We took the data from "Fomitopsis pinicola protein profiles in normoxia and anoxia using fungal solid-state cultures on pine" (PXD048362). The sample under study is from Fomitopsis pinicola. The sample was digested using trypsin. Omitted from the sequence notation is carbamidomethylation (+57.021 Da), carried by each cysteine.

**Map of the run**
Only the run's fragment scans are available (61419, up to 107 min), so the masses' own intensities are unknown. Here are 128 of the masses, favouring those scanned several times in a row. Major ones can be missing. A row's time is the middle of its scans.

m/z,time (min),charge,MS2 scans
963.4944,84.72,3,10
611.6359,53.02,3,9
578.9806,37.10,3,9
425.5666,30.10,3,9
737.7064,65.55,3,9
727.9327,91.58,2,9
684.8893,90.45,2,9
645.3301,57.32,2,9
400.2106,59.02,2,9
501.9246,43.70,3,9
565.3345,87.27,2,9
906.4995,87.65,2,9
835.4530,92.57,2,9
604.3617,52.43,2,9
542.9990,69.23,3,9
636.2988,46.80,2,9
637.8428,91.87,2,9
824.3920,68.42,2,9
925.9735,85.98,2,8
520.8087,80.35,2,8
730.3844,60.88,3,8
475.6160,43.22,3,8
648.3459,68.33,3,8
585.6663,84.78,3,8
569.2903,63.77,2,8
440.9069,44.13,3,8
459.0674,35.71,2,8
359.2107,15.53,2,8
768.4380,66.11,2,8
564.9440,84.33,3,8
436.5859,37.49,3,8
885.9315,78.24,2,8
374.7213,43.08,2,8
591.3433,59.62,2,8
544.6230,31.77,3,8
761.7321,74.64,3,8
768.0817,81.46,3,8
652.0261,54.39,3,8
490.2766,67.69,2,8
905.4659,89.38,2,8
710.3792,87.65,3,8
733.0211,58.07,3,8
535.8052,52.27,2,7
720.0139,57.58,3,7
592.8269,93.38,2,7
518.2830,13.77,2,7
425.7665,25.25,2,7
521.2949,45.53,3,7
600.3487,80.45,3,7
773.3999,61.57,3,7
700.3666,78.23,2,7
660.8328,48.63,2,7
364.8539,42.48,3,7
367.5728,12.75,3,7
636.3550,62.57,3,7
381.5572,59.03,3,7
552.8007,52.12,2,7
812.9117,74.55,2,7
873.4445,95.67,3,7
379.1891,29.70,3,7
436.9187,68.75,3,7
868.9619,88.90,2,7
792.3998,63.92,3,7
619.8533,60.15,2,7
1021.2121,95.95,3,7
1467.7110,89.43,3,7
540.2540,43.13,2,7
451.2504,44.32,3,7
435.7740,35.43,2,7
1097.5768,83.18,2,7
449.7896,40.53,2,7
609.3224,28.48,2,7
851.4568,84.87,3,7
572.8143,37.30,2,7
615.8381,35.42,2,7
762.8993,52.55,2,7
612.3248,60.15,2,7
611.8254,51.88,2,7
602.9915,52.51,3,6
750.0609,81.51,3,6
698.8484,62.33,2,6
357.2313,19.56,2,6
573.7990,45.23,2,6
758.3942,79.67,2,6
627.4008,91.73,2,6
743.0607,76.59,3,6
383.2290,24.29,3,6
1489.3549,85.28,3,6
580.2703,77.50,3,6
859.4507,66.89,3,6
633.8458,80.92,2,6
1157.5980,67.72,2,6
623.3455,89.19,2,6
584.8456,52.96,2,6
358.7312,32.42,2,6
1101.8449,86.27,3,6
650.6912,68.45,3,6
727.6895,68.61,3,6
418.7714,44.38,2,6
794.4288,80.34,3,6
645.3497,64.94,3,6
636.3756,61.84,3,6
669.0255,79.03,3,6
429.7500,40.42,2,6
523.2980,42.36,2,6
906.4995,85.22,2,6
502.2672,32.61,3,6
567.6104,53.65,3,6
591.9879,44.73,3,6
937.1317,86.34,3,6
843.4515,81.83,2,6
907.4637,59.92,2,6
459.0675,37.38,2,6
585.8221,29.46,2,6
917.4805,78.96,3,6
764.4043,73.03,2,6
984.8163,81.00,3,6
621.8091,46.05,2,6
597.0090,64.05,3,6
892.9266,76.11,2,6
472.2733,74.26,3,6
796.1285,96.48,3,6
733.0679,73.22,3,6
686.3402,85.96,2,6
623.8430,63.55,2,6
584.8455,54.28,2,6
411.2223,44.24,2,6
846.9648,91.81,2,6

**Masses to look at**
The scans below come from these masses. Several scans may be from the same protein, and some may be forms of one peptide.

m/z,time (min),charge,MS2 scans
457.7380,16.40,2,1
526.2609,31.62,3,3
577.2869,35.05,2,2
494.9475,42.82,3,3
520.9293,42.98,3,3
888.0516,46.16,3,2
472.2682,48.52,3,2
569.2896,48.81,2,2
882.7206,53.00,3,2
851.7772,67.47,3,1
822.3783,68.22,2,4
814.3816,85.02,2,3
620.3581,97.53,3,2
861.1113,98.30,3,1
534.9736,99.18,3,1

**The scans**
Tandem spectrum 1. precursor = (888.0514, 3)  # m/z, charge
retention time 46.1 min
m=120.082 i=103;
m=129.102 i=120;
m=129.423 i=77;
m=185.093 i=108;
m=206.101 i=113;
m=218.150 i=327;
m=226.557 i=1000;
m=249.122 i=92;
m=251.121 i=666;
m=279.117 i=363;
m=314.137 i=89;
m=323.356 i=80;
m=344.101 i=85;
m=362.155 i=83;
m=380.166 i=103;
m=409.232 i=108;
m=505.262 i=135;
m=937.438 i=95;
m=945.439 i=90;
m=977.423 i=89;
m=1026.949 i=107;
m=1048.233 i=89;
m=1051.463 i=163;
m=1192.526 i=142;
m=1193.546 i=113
Peak annotations:
y2+	218.15
y5+	505.26
y10+	1051.46
y19++	977.42
y20++	1026.95
y23++	1192.53
b2+	279.12
b3+	380.17
y1-H2O+	129.10
b3-H2O+	362.16
a2+	251.12
Imm-F	120.08
Assignment: MFTTEVQFGHAGSM[+15.9949]ANSDTETADAK
Reliability: 90%
Could also be: none
Source protein: ATP citrate synthase (FOMPIDRAFT_1136654, S8F2S2, Fomitopsis schrenkii)

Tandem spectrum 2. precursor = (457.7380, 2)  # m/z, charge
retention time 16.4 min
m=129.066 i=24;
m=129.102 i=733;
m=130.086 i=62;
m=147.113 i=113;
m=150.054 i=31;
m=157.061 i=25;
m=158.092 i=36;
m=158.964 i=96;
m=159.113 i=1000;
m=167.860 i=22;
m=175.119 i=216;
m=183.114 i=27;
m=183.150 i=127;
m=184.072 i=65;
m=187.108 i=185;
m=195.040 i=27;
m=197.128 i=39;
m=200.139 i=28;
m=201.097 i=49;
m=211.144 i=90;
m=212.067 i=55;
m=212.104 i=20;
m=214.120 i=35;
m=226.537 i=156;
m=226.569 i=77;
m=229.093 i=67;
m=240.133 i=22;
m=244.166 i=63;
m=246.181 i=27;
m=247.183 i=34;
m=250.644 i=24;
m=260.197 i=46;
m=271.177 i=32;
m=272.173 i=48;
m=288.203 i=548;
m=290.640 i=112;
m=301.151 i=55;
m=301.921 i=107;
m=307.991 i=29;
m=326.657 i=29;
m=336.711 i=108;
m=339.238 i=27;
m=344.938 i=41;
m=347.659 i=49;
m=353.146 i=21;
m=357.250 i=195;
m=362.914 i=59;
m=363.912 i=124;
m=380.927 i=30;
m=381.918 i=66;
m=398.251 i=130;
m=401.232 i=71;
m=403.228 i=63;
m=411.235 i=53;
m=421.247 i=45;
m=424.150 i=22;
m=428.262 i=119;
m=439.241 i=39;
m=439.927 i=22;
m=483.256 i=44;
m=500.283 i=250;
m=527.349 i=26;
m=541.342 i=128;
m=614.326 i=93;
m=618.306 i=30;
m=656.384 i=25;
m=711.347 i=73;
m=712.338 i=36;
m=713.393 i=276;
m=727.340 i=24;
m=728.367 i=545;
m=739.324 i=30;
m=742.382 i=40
Peak annotations:
y1+	175.12
y2+	288.20
y3+	403.23
y4+	500.28
y4++	250.64
y5+	614.33
y6+	728.37
b2+	187.11
b3+	301.15
y1-NH3+	158.09
y2-NH3+	271.18
y4-NH3+	483.26
y6-NH3+	711.35
a2+	159.11
int. NN-CO	201.10
int. NP	212.10
int. VN	214.12
int. NN	229.09
Assignment: SVNNPDLR
Reliability: 99%
Could also be: none
Source protein: ATP citrate synthase (FOMPIDRAFT_1136654, S8F2S2, Fomitopsis schrenkii)

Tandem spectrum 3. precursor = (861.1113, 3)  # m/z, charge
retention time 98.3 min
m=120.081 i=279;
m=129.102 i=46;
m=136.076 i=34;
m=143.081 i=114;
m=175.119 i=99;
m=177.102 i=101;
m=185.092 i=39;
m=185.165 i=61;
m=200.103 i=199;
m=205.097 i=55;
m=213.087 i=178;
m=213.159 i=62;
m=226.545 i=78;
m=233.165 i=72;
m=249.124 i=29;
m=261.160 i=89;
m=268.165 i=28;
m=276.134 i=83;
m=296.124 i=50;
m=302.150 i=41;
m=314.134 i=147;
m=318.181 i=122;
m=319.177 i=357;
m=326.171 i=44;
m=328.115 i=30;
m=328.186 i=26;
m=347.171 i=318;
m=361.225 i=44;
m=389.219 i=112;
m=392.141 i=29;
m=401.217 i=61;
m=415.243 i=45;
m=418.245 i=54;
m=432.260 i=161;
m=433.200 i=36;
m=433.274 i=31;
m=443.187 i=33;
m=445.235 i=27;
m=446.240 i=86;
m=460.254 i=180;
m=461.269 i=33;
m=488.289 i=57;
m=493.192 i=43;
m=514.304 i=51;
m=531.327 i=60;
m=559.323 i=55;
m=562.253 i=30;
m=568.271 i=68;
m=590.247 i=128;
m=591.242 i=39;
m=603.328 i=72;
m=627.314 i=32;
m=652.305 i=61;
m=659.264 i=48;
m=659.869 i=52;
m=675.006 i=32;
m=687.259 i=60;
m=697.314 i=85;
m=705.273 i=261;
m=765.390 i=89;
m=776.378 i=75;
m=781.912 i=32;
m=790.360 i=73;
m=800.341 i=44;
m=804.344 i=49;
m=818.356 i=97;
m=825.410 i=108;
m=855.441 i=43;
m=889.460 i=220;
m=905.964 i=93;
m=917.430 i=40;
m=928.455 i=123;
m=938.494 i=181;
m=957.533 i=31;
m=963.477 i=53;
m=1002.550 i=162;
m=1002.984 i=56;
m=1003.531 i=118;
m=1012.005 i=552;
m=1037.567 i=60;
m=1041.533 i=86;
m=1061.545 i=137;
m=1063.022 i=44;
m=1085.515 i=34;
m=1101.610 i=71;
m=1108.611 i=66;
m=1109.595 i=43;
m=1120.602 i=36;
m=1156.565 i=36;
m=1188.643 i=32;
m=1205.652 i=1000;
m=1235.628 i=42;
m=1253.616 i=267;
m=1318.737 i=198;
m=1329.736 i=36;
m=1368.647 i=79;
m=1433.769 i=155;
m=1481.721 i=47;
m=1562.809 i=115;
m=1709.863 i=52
Peak annotations:
y1+	175.12
y4+	568.27
y5+	697.31
y6+	825.41
y7+	938.49
y8+	1037.57
y10+	1205.65
y10++	603.33
y11+	1318.74
y11++	659.87
y12+	1433.77
y13+	1562.81
y13++	781.91
y14+	1709.86
y14++	855.44
y15++	905.96
y16++	963.48
y17++	1012.01
y18++	1061.55
b2+	143.08
b3+	200.10
b4+	347.17
b5+	460.25
b6+	559.32
a4+	319.18
a5+	432.26
a6+	531.33
int. GF-CO	177.10
int. PD-CO	185.09
int. IV-CO	185.17
int. GF	205.10
int. PD	213.09
int. IV	213.16
int. FI-CO	233.17
int. TF	249.12
int. FI	261.16
int. PAV	268.17
int. AGF	276.13
int. PDT-H2O	296.12
int. PDT	314.13
int. GFI	318.18
int. DLP	326.17
int. AGFI	389.22
int. DTFE	493.19
int. PDTFE	590.25
int. PDTFED	705.27
Imm-F	120.08
Imm-Y	136.08
Assignment: AAGFIVPDTFEDLPAVLKETYER
Reliability: 99%
Could also be: none
Source protein: ATP citrate synthase (FOMPIDRAFT_1136654, S8F2S2, Fomitopsis schrenkii)

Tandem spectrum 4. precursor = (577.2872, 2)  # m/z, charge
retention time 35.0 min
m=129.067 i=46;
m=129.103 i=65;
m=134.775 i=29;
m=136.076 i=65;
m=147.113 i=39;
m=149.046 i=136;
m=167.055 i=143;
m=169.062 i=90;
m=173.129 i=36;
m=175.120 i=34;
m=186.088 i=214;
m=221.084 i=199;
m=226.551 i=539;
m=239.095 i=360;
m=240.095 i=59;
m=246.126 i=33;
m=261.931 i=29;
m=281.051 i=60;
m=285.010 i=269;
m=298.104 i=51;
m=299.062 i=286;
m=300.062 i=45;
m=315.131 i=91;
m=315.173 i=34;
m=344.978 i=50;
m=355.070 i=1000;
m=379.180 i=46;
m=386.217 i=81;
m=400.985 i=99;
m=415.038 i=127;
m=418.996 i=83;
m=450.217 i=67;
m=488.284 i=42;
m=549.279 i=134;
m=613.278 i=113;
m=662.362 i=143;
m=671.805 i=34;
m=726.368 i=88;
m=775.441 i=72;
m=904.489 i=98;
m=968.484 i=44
Peak annotations:
y1+	175.12
y3+	379.18
y4+	450.22
y5+	613.28
y6+	726.37
y8+	968.48
b2+	186.09
b3+	315.13
y4-CH4SO+	386.22
y5-CH4SO+	549.28
y6-CH4SO+	662.36
y8-CH4SO+	904.49
b2-NH3+	169.06
b3-NH3+	298.10
Imm-Y	136.08
Assignment: GQELLYAGM[+15.9949]R
Reliability: 99%
Could also be: none
Source protein: ATP citrate synthase (FOMPIDRAFT_1136654, S8F2S2, Fomitopsis schrenkii)

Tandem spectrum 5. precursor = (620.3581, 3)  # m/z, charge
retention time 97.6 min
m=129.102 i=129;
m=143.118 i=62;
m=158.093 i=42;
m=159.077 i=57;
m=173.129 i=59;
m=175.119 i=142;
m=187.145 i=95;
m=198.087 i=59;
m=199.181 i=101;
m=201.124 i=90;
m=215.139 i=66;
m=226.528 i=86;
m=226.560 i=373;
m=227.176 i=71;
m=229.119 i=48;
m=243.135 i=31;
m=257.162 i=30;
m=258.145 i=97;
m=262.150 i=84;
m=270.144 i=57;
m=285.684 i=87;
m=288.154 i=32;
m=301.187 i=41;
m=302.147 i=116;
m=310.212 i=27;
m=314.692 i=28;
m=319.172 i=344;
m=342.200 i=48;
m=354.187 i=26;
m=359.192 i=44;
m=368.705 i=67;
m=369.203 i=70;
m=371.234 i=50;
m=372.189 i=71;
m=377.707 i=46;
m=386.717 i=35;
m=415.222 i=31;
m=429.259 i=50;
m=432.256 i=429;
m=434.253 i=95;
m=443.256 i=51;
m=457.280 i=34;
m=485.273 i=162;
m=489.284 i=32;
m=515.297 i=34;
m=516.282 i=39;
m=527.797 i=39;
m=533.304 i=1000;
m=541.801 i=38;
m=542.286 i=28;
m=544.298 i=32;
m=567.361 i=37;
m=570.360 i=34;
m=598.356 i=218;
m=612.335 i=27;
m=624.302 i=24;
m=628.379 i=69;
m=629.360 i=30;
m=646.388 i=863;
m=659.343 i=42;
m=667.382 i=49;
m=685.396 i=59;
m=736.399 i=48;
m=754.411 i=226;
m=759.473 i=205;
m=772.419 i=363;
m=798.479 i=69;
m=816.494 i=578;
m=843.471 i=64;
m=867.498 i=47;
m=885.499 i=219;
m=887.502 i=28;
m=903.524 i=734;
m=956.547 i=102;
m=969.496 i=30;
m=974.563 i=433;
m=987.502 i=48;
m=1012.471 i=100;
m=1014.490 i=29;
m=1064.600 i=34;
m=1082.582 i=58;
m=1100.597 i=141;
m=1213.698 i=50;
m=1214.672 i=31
Peak annotations:
y1+	175.12
y2+	262.15
y3+	319.17
y4+	432.26
y5+	533.30
y6+	646.39
y7+	759.47
y8+	816.49
y9+	903.52
y10+	974.56
b3+	257.16
b4+	372.19
b5+	485.27
b6+	598.36
b7+	685.40
b8+	772.42
b8++	386.72
b9+	885.50
b9++	443.26
b10+	956.55
b12+	1100.60
y1-NH3+	158.09
y3-NH3+	302.15
y5-H2O+	515.30
y5-NH3+	516.28
y6-H2O+	628.38
y6-NH3+	629.36
y6-H2O++	314.69
y7-H2O++	371.23
y8-H2O+	798.48
b7-H2O+	667.38
b8-H2O+	754.41
b8-H2O++	377.71
b9-H2O+	867.50
b9-H2O++	434.25
b12-H2O+	1082.58
b12-H2O++	541.80
b12-NH3++	542.29
a5+	457.28
a6+	570.36
int. AS	159.08
int. IS-CO	173.13
int. LT-CO	187.15
int. LI-CO	199.18
int. IS	201.12
int. LT	215.14
int. LI	227.18
int. DL	229.12
int. SGL	258.15
int. ISS-H2O	270.14
int. ISS	288.15
int. DLI	342.20
int. SSLA	359.19
Assignment: AGKDLISSLASGLLTIGSR
Reliability: 99%
Could also be: none
Source protein: ATP citrate synthase (FOMPIDRAFT_1136654, S8F2S2, Fomitopsis schrenkii)

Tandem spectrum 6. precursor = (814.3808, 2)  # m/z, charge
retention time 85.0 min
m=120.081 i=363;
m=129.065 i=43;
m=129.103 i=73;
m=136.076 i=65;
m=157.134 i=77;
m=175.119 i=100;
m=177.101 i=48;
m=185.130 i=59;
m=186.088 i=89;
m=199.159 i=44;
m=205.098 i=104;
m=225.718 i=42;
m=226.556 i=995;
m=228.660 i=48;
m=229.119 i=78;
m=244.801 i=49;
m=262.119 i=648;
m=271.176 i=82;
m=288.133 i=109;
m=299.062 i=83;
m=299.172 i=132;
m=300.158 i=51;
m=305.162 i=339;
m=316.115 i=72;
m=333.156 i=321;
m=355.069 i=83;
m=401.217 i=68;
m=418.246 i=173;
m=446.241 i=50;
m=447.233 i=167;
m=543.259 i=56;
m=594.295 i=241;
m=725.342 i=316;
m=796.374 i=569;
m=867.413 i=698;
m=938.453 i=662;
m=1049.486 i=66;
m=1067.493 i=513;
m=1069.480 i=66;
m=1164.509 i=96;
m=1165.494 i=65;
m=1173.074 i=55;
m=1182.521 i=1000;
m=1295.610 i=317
Peak annotations:
y1+	175.12
y4+	447.23
y5+	594.30
y6+	725.34
y7+	796.37
y8+	867.41
y9+	938.45
y10+	1067.49
y11+	1182.52
y12+	1295.61
b2+	205.10
b3+	262.12
b4+	333.16
b5+	446.24
y10-H2O+	1049.49
y11-H2O+	1164.51
y11-NH3+	1165.49
b6-H2O+	543.26
a2+	177.10
a4+	305.16
a5+	418.25
int. GA	129.07
int. AL-CO	157.13
int. AL	185.13
int. NA	186.09
int. LD	229.12
int. GGAL	299.17
int. ALD	300.16
int. DEA	316.12
Imm-F	120.08
Assignment: FGGALDEAAAMFSNAR
Reliability: 99%
Could also be: none
Source protein: ATP citrate synthase (FOMPIDRAFT_1136654, S8F2S2, Fomitopsis schrenkii)

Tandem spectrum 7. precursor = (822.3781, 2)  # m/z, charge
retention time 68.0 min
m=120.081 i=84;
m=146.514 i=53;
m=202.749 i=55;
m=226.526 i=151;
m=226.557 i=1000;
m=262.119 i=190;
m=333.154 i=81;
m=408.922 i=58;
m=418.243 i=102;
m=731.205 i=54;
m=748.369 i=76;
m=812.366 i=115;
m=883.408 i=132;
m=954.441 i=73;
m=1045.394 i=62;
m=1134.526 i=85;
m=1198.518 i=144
Against scan 6, the neutral mass is about 15.99 Da heavier. Shared peaks include scan 6's b3+ and b4+. Moved by the same mass: scan 6's y7+ to 812.37, y8+ to 883.41, y9+ to 954.44, y11+ to 1198.52.
Peak annotations:
y7+	812.37
y8+	883.41
y9+	954.44
y11+	1198.52
b3+	262.12
b4+	333.15
y7-CH4SO+	748.37
Imm-F	120.08
Assignment: FGGALDEAAAM[+15.9949]FSNAR
Reliability: 90%
Could also be: none
Source protein: ATP citrate synthase (FOMPIDRAFT_1136654, S8F2S2, Fomitopsis schrenkii)

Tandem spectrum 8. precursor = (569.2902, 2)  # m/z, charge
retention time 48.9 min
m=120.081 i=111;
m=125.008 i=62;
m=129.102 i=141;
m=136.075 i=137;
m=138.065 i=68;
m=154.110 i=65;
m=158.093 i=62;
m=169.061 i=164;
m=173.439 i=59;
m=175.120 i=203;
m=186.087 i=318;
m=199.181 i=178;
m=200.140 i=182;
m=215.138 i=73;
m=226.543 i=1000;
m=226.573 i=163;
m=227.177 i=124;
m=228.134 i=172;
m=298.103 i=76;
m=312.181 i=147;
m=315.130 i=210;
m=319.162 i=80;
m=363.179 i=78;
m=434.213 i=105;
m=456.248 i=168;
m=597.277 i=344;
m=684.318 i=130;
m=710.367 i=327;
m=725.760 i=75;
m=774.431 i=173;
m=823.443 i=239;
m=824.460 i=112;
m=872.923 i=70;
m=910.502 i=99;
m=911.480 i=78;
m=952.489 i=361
Relative to scan 4, the neutral mass is about 15.99 Da lighter. Shared peaks include scan 4's b2+, b3+ and y1+. Moved by the same mass: that scan's y3+ to 363.18, y4+ to 434.21, y5+ to 597.28, y6+ to 710.37, y8+ to 952.49.
Peak annotations:
y1+	175.12
y3+	363.18
y4+	434.21
y5+	597.28
y6+	710.37
y7+	823.44
y8+	952.49
b2+	186.09
b3+	315.13
b2-NH3+	169.06
b3-NH3+	298.10
a2+	158.09
Imm-Y	136.08
Assignment: GQELLYAGMR
Reliability: 99%
Could also be: none
Source protein: ATP citrate synthase (FOMPIDRAFT_1136654, S8F2S2, Fomitopsis schrenkii)

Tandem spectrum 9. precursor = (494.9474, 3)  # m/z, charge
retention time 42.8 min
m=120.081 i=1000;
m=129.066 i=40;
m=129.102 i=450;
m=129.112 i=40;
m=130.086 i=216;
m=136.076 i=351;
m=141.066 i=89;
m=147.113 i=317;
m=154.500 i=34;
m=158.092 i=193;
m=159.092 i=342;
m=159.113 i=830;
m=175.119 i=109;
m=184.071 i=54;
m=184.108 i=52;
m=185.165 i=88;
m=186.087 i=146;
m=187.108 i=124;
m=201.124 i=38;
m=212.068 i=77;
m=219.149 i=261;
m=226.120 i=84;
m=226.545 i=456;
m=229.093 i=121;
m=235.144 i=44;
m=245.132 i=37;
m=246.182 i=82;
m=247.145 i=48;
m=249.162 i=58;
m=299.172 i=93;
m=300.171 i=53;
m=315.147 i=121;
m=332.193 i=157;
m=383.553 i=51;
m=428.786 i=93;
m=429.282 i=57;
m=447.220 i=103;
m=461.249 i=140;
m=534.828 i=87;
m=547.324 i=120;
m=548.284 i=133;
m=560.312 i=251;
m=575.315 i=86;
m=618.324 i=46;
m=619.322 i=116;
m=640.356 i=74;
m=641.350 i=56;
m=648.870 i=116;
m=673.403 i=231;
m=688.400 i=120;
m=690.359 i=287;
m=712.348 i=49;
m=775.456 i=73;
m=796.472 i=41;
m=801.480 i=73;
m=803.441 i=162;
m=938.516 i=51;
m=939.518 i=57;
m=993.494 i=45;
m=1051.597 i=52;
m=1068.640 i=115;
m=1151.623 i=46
Against scan 2, this peptide measures about 568.36 Da heavier. Recurring here: scan 2's b2+. Moved by the same mass, divided by the ion's charge: that scan's y4+ to 1068.64 (y9+ here), y4++ to 534.83 (y9++ here).
Peak annotations:
y1+	147.11
y2+	246.18
y7++	428.79
y9+	1068.64
y9++	534.83
y11++	648.87
b2+	187.11
y1-H2O+	129.10
y1-NH3+	130.09
y11-NH3++	640.36
a2+	159.11
Assignment: SVNNPDLRVELVK
Reliability: 90%
Could also be: none
Source protein: ATP citrate synthase (FOMPIDRAFT_1136654, S8F2S2, Fomitopsis schrenkii)
Likely also present: NALAAPFER (2+, m/z 494.76): y1+ 175.12, b2+ 186.09, b3+ 299.17, y4+ 548.28, y5+ 619.32, y6+ 690.36, y7+ 803.44

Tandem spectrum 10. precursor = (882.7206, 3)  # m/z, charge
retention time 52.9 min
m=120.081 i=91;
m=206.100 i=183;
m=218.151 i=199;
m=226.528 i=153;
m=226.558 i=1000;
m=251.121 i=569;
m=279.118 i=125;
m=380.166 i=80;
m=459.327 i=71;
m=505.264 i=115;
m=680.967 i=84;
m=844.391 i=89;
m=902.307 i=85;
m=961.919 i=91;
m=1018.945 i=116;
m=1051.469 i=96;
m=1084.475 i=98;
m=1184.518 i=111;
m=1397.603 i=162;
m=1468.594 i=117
Against scan 1, this peptide measures about 15.99 Da lighter. Recurring here: scan 1's b2+, b3+, y2+, y5+ and y10+. Shifted by that mass, divided by the ion's charge: scan 1's y20++ to 1018.95, y23++ to 1184.52.
Peak annotations:
y2+	218.15
y5+	505.26
y10+	1051.47
y14+	1397.60
y15+	1468.59
y20++	1018.95
y23++	1184.52
b2+	279.12
b3+	380.17
a2+	251.12
Imm-F	120.08
Assignment: MFTTEVQFGHAGSMANSDTETADAK
Reliability: 90%
Could also be: none
Source protein: ATP citrate synthase (FOMPIDRAFT_1136654, S8F2S2, Fomitopsis schrenkii)

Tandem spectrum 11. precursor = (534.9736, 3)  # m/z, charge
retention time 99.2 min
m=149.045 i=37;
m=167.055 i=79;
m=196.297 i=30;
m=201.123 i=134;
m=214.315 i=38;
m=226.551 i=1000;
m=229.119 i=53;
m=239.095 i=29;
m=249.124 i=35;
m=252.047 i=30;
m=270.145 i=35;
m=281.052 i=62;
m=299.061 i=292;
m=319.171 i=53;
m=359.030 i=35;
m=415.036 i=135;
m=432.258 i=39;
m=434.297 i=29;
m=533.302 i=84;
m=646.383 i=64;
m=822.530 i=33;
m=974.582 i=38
Compared with scan 5, the neutral mass is about 256.15 Da lighter. The peaks in common include that scan's y3+, y4+, y5+, y6+ and y10+. Moved by the same mass: that scan's b5+ to 229.12 (b2+ here).
Peak annotations:
y3+	319.17
y4+	432.26
y5+	533.30
y6+	646.38
y10+	974.58
b2+	229.12
a2+	201.12
Assignment: DLISSLASGLLTIGSR
Reliability: 90%
Could also be: none
Source protein: ATP citrate synthase (FOMPIDRAFT_1136654, S8F2S2, Fomitopsis schrenkii)

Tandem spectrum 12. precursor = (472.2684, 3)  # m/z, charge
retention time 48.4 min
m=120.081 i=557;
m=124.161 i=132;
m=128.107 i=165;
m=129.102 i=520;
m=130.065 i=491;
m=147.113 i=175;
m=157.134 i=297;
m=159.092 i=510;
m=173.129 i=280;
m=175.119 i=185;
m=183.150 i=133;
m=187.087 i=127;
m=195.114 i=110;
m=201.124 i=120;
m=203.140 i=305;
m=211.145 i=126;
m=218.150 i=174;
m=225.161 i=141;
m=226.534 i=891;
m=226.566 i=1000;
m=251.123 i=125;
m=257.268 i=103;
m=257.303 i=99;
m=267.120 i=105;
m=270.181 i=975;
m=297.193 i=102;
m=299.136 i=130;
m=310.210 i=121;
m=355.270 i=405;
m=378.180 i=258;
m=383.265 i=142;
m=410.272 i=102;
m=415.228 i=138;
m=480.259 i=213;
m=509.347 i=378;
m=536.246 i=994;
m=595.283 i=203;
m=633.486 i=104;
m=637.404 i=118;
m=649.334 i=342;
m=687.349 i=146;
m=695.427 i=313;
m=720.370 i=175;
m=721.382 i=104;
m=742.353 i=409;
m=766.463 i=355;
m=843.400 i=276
Peak annotations:
y1+	147.11
y2+	218.15
y3+	378.18
y5+	536.25
y6+	649.33
y7+	720.37
b5+	509.35
b6+	695.43
b7+	766.46
y1-H2O+	129.10
y2-NH3+	201.12
b4-NH3++	211.15
int. PIV	310.21
Imm-W	159.09
Assignment: KPIVAWAIGTCAK
Reliability: 99%
Could also be: none
Source protein: ATP citrate synthase (FOMPIDRAFT_1136654, S8F2S2, Fomitopsis schrenkii)

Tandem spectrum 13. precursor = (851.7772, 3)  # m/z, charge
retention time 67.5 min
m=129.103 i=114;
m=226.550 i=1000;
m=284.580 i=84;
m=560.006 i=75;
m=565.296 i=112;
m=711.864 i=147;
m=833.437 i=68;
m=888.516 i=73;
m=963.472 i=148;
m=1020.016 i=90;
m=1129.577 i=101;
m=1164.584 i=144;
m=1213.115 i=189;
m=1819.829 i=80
Peak annotations:
y12++	711.86
y17++	963.47
y18++	1020.02
y21++	1164.58
y22++	1213.12
Assignment: KPAAFISTISDERGQELLYAGMR
Reliability: 60%
Could also be: something unlisted (40%)
Source protein: ATP citrate synthase (FOMPIDRAFT_1136654, S8F2S2, Fomitopsis schrenkii), if the peptide is right

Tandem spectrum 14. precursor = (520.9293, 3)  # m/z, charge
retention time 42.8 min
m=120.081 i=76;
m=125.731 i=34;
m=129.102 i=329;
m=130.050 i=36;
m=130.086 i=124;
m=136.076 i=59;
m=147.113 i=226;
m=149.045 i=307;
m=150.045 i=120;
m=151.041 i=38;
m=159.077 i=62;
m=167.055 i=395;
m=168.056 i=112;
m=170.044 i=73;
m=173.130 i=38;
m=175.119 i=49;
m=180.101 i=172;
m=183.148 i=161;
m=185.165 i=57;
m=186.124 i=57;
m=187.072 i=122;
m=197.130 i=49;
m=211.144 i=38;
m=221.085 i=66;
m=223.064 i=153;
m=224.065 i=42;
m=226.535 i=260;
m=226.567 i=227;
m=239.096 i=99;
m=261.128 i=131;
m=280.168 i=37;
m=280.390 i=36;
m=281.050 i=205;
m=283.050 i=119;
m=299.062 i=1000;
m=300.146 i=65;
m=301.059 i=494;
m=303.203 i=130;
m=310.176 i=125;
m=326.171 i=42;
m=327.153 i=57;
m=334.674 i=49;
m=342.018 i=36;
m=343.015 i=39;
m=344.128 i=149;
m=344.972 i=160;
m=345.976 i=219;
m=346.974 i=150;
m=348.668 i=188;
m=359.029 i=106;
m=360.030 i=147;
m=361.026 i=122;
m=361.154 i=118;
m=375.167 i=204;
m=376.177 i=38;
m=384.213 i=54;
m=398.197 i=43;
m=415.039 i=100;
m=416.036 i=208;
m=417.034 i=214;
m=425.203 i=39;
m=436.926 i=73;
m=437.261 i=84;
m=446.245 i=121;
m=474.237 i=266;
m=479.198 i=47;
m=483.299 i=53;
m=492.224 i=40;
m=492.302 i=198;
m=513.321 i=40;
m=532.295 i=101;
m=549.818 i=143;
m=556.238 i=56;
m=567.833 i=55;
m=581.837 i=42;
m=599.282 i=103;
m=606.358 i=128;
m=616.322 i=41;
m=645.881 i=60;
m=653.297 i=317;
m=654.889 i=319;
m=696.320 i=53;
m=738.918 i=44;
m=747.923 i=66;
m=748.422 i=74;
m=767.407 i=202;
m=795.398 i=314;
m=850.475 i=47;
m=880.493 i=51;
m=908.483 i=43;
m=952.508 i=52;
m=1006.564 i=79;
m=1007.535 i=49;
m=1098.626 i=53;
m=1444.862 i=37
Peak annotations:
y1+	147.11
y2+	310.18
y3+	425.20
y4+	556.24
y5+	653.30
y5++	327.15
b5+	599.28
b5++	300.15
b6+	696.32
b6++	348.67
b7+	795.40
b7++	398.20
b8+	908.48
y1-H2O+	129.10
y1-NH3+	130.09
a7+	767.41
a8+	880.49
Imm-Y	136.08
Assignment: SEREPPVIPMDYK
Reliability: 99%
Could also be: none
Source protein: ATP citrate synthase (FOMPIDRAFT_1136654, S8F2S2, Fomitopsis schrenkii)

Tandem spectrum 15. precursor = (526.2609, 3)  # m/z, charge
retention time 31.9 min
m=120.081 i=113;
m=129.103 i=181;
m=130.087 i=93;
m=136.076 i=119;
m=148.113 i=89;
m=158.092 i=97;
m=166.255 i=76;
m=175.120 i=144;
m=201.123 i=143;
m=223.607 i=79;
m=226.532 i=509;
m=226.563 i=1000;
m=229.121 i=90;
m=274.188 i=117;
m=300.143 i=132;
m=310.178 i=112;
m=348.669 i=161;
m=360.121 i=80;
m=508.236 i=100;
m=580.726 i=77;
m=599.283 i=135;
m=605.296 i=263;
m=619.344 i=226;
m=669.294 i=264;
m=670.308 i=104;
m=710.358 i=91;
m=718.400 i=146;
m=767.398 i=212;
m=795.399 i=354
Against scan 14, this peptide measures about 15.99 Da heavier. The peaks in common include that scan's b5+, b5++, b6++, b7+ and y2+. Shifted by that mass: scan 14's y5+ to 669.29.
Peak annotations:
y2+	310.18
y5+	669.29
b5+	599.28
b5++	300.14
b6++	348.67
b7+	795.40
y1-H2O+	129.10
y1-NH3+	130.09
y5-CH4SO+	605.30
int. PM[+15.9949]D	360.12
Imm-Y	136.08
Assignment: SEREPPVIPM[+15.9949]DYK
Reliability: 90%
Could also be: none
Source protein: ATP citrate synthase (FOMPIDRAFT_1136654, S8F2S2, Fomitopsis schrenkii)

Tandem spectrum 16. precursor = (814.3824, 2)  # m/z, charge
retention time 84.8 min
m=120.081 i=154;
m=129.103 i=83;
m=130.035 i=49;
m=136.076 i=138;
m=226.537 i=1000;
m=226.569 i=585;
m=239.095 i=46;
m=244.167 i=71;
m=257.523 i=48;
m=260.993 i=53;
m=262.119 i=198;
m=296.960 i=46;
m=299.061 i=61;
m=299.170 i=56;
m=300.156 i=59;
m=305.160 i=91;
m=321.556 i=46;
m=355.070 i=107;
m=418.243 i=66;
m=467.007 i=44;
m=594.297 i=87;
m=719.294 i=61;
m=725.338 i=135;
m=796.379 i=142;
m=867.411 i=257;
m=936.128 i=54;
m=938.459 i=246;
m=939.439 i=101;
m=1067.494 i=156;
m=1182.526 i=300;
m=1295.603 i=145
Same precursor as scan 6 and at about the same time. Shared peaks include that scan's y5+, y6+, y7+, y8+, y9+, y10+, y11+ and y12+.
Peak annotations:
y5+	594.30
y6+	725.34
y7+	796.38
y8+	867.41
y9+	938.46
y10+	1067.49
y11+	1182.53
y12+	1295.60
b3+	262.12
int. GGAL	299.17
int. ALD	300.16
Imm-F	120.08
Assignment: FGGALDEAAAMFSNAR
Reliability: 99%
Could also be: none
Source protein: ATP citrate synthase (FOMPIDRAFT_1136654, S8F2S2, Fomitopsis schrenkii)

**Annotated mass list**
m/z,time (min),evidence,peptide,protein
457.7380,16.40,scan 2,SVNNPDLR,ATP citrate synthase (S8F2S2)
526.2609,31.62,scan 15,SEREPPVIPM[+15.9949]DYK,ATP citrate synthase (S8F2S2)
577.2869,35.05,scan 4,GQELLYAGM[+15.9949]R,ATP citrate synthase (S8F2S2)
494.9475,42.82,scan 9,SVNNPDLRVELVK,ATP citrate synthase (S8F2S2)
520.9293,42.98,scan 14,SEREPPVIPMDYK,ATP citrate synthase (S8F2S2)
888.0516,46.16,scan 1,MFTTEVQFGHAGSM[+15.9949]ANSDTETADAK,ATP citrate synthase (S8F2S2)
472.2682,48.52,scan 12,KPIVAWAIGTCAK,ATP citrate synthase (S8F2S2)
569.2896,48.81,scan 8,GQELLYAGMR,ATP citrate synthase (S8F2S2)
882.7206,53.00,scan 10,MFTTEVQFGHAGSMANSDTETADAK,ATP citrate synthase (S8F2S2)
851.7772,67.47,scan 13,KPAAFISTISDERGQELLYAGMR (uncertain),"ATP citrate synthase (S8F2S2), if the peptide is right"
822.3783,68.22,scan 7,FGGALDEAAAM[+15.9949]FSNAR,ATP citrate synthase (S8F2S2)
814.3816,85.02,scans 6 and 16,FGGALDEAAAMFSNAR,ATP citrate synthase (S8F2S2)
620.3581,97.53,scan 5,AGKDLISSLASGLLTIGSR,ATP citrate synthase (S8F2S2)
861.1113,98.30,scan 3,AAGFIVPDTFEDLPAVLKETYER,ATP citrate synthase (S8F2S2)
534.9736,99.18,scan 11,DLISSLASGLLTIGSR,ATP citrate synthase (S8F2S2)

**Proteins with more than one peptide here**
- Scans 1, 2, 3, 4, 5, 6, 7, 8, 9, 10, 11, 12, 14, 15 and 16: 10 peptides of ATP citrate synthase (FOMPIDRAFT_1136654, S8F2S2, Fomitopsis schrenkii). These scans cover residues 391-428, 434-456, 467-479, 502-511, 569-603 and 632-644 of its 761 residues. Scan 13 may belong here too.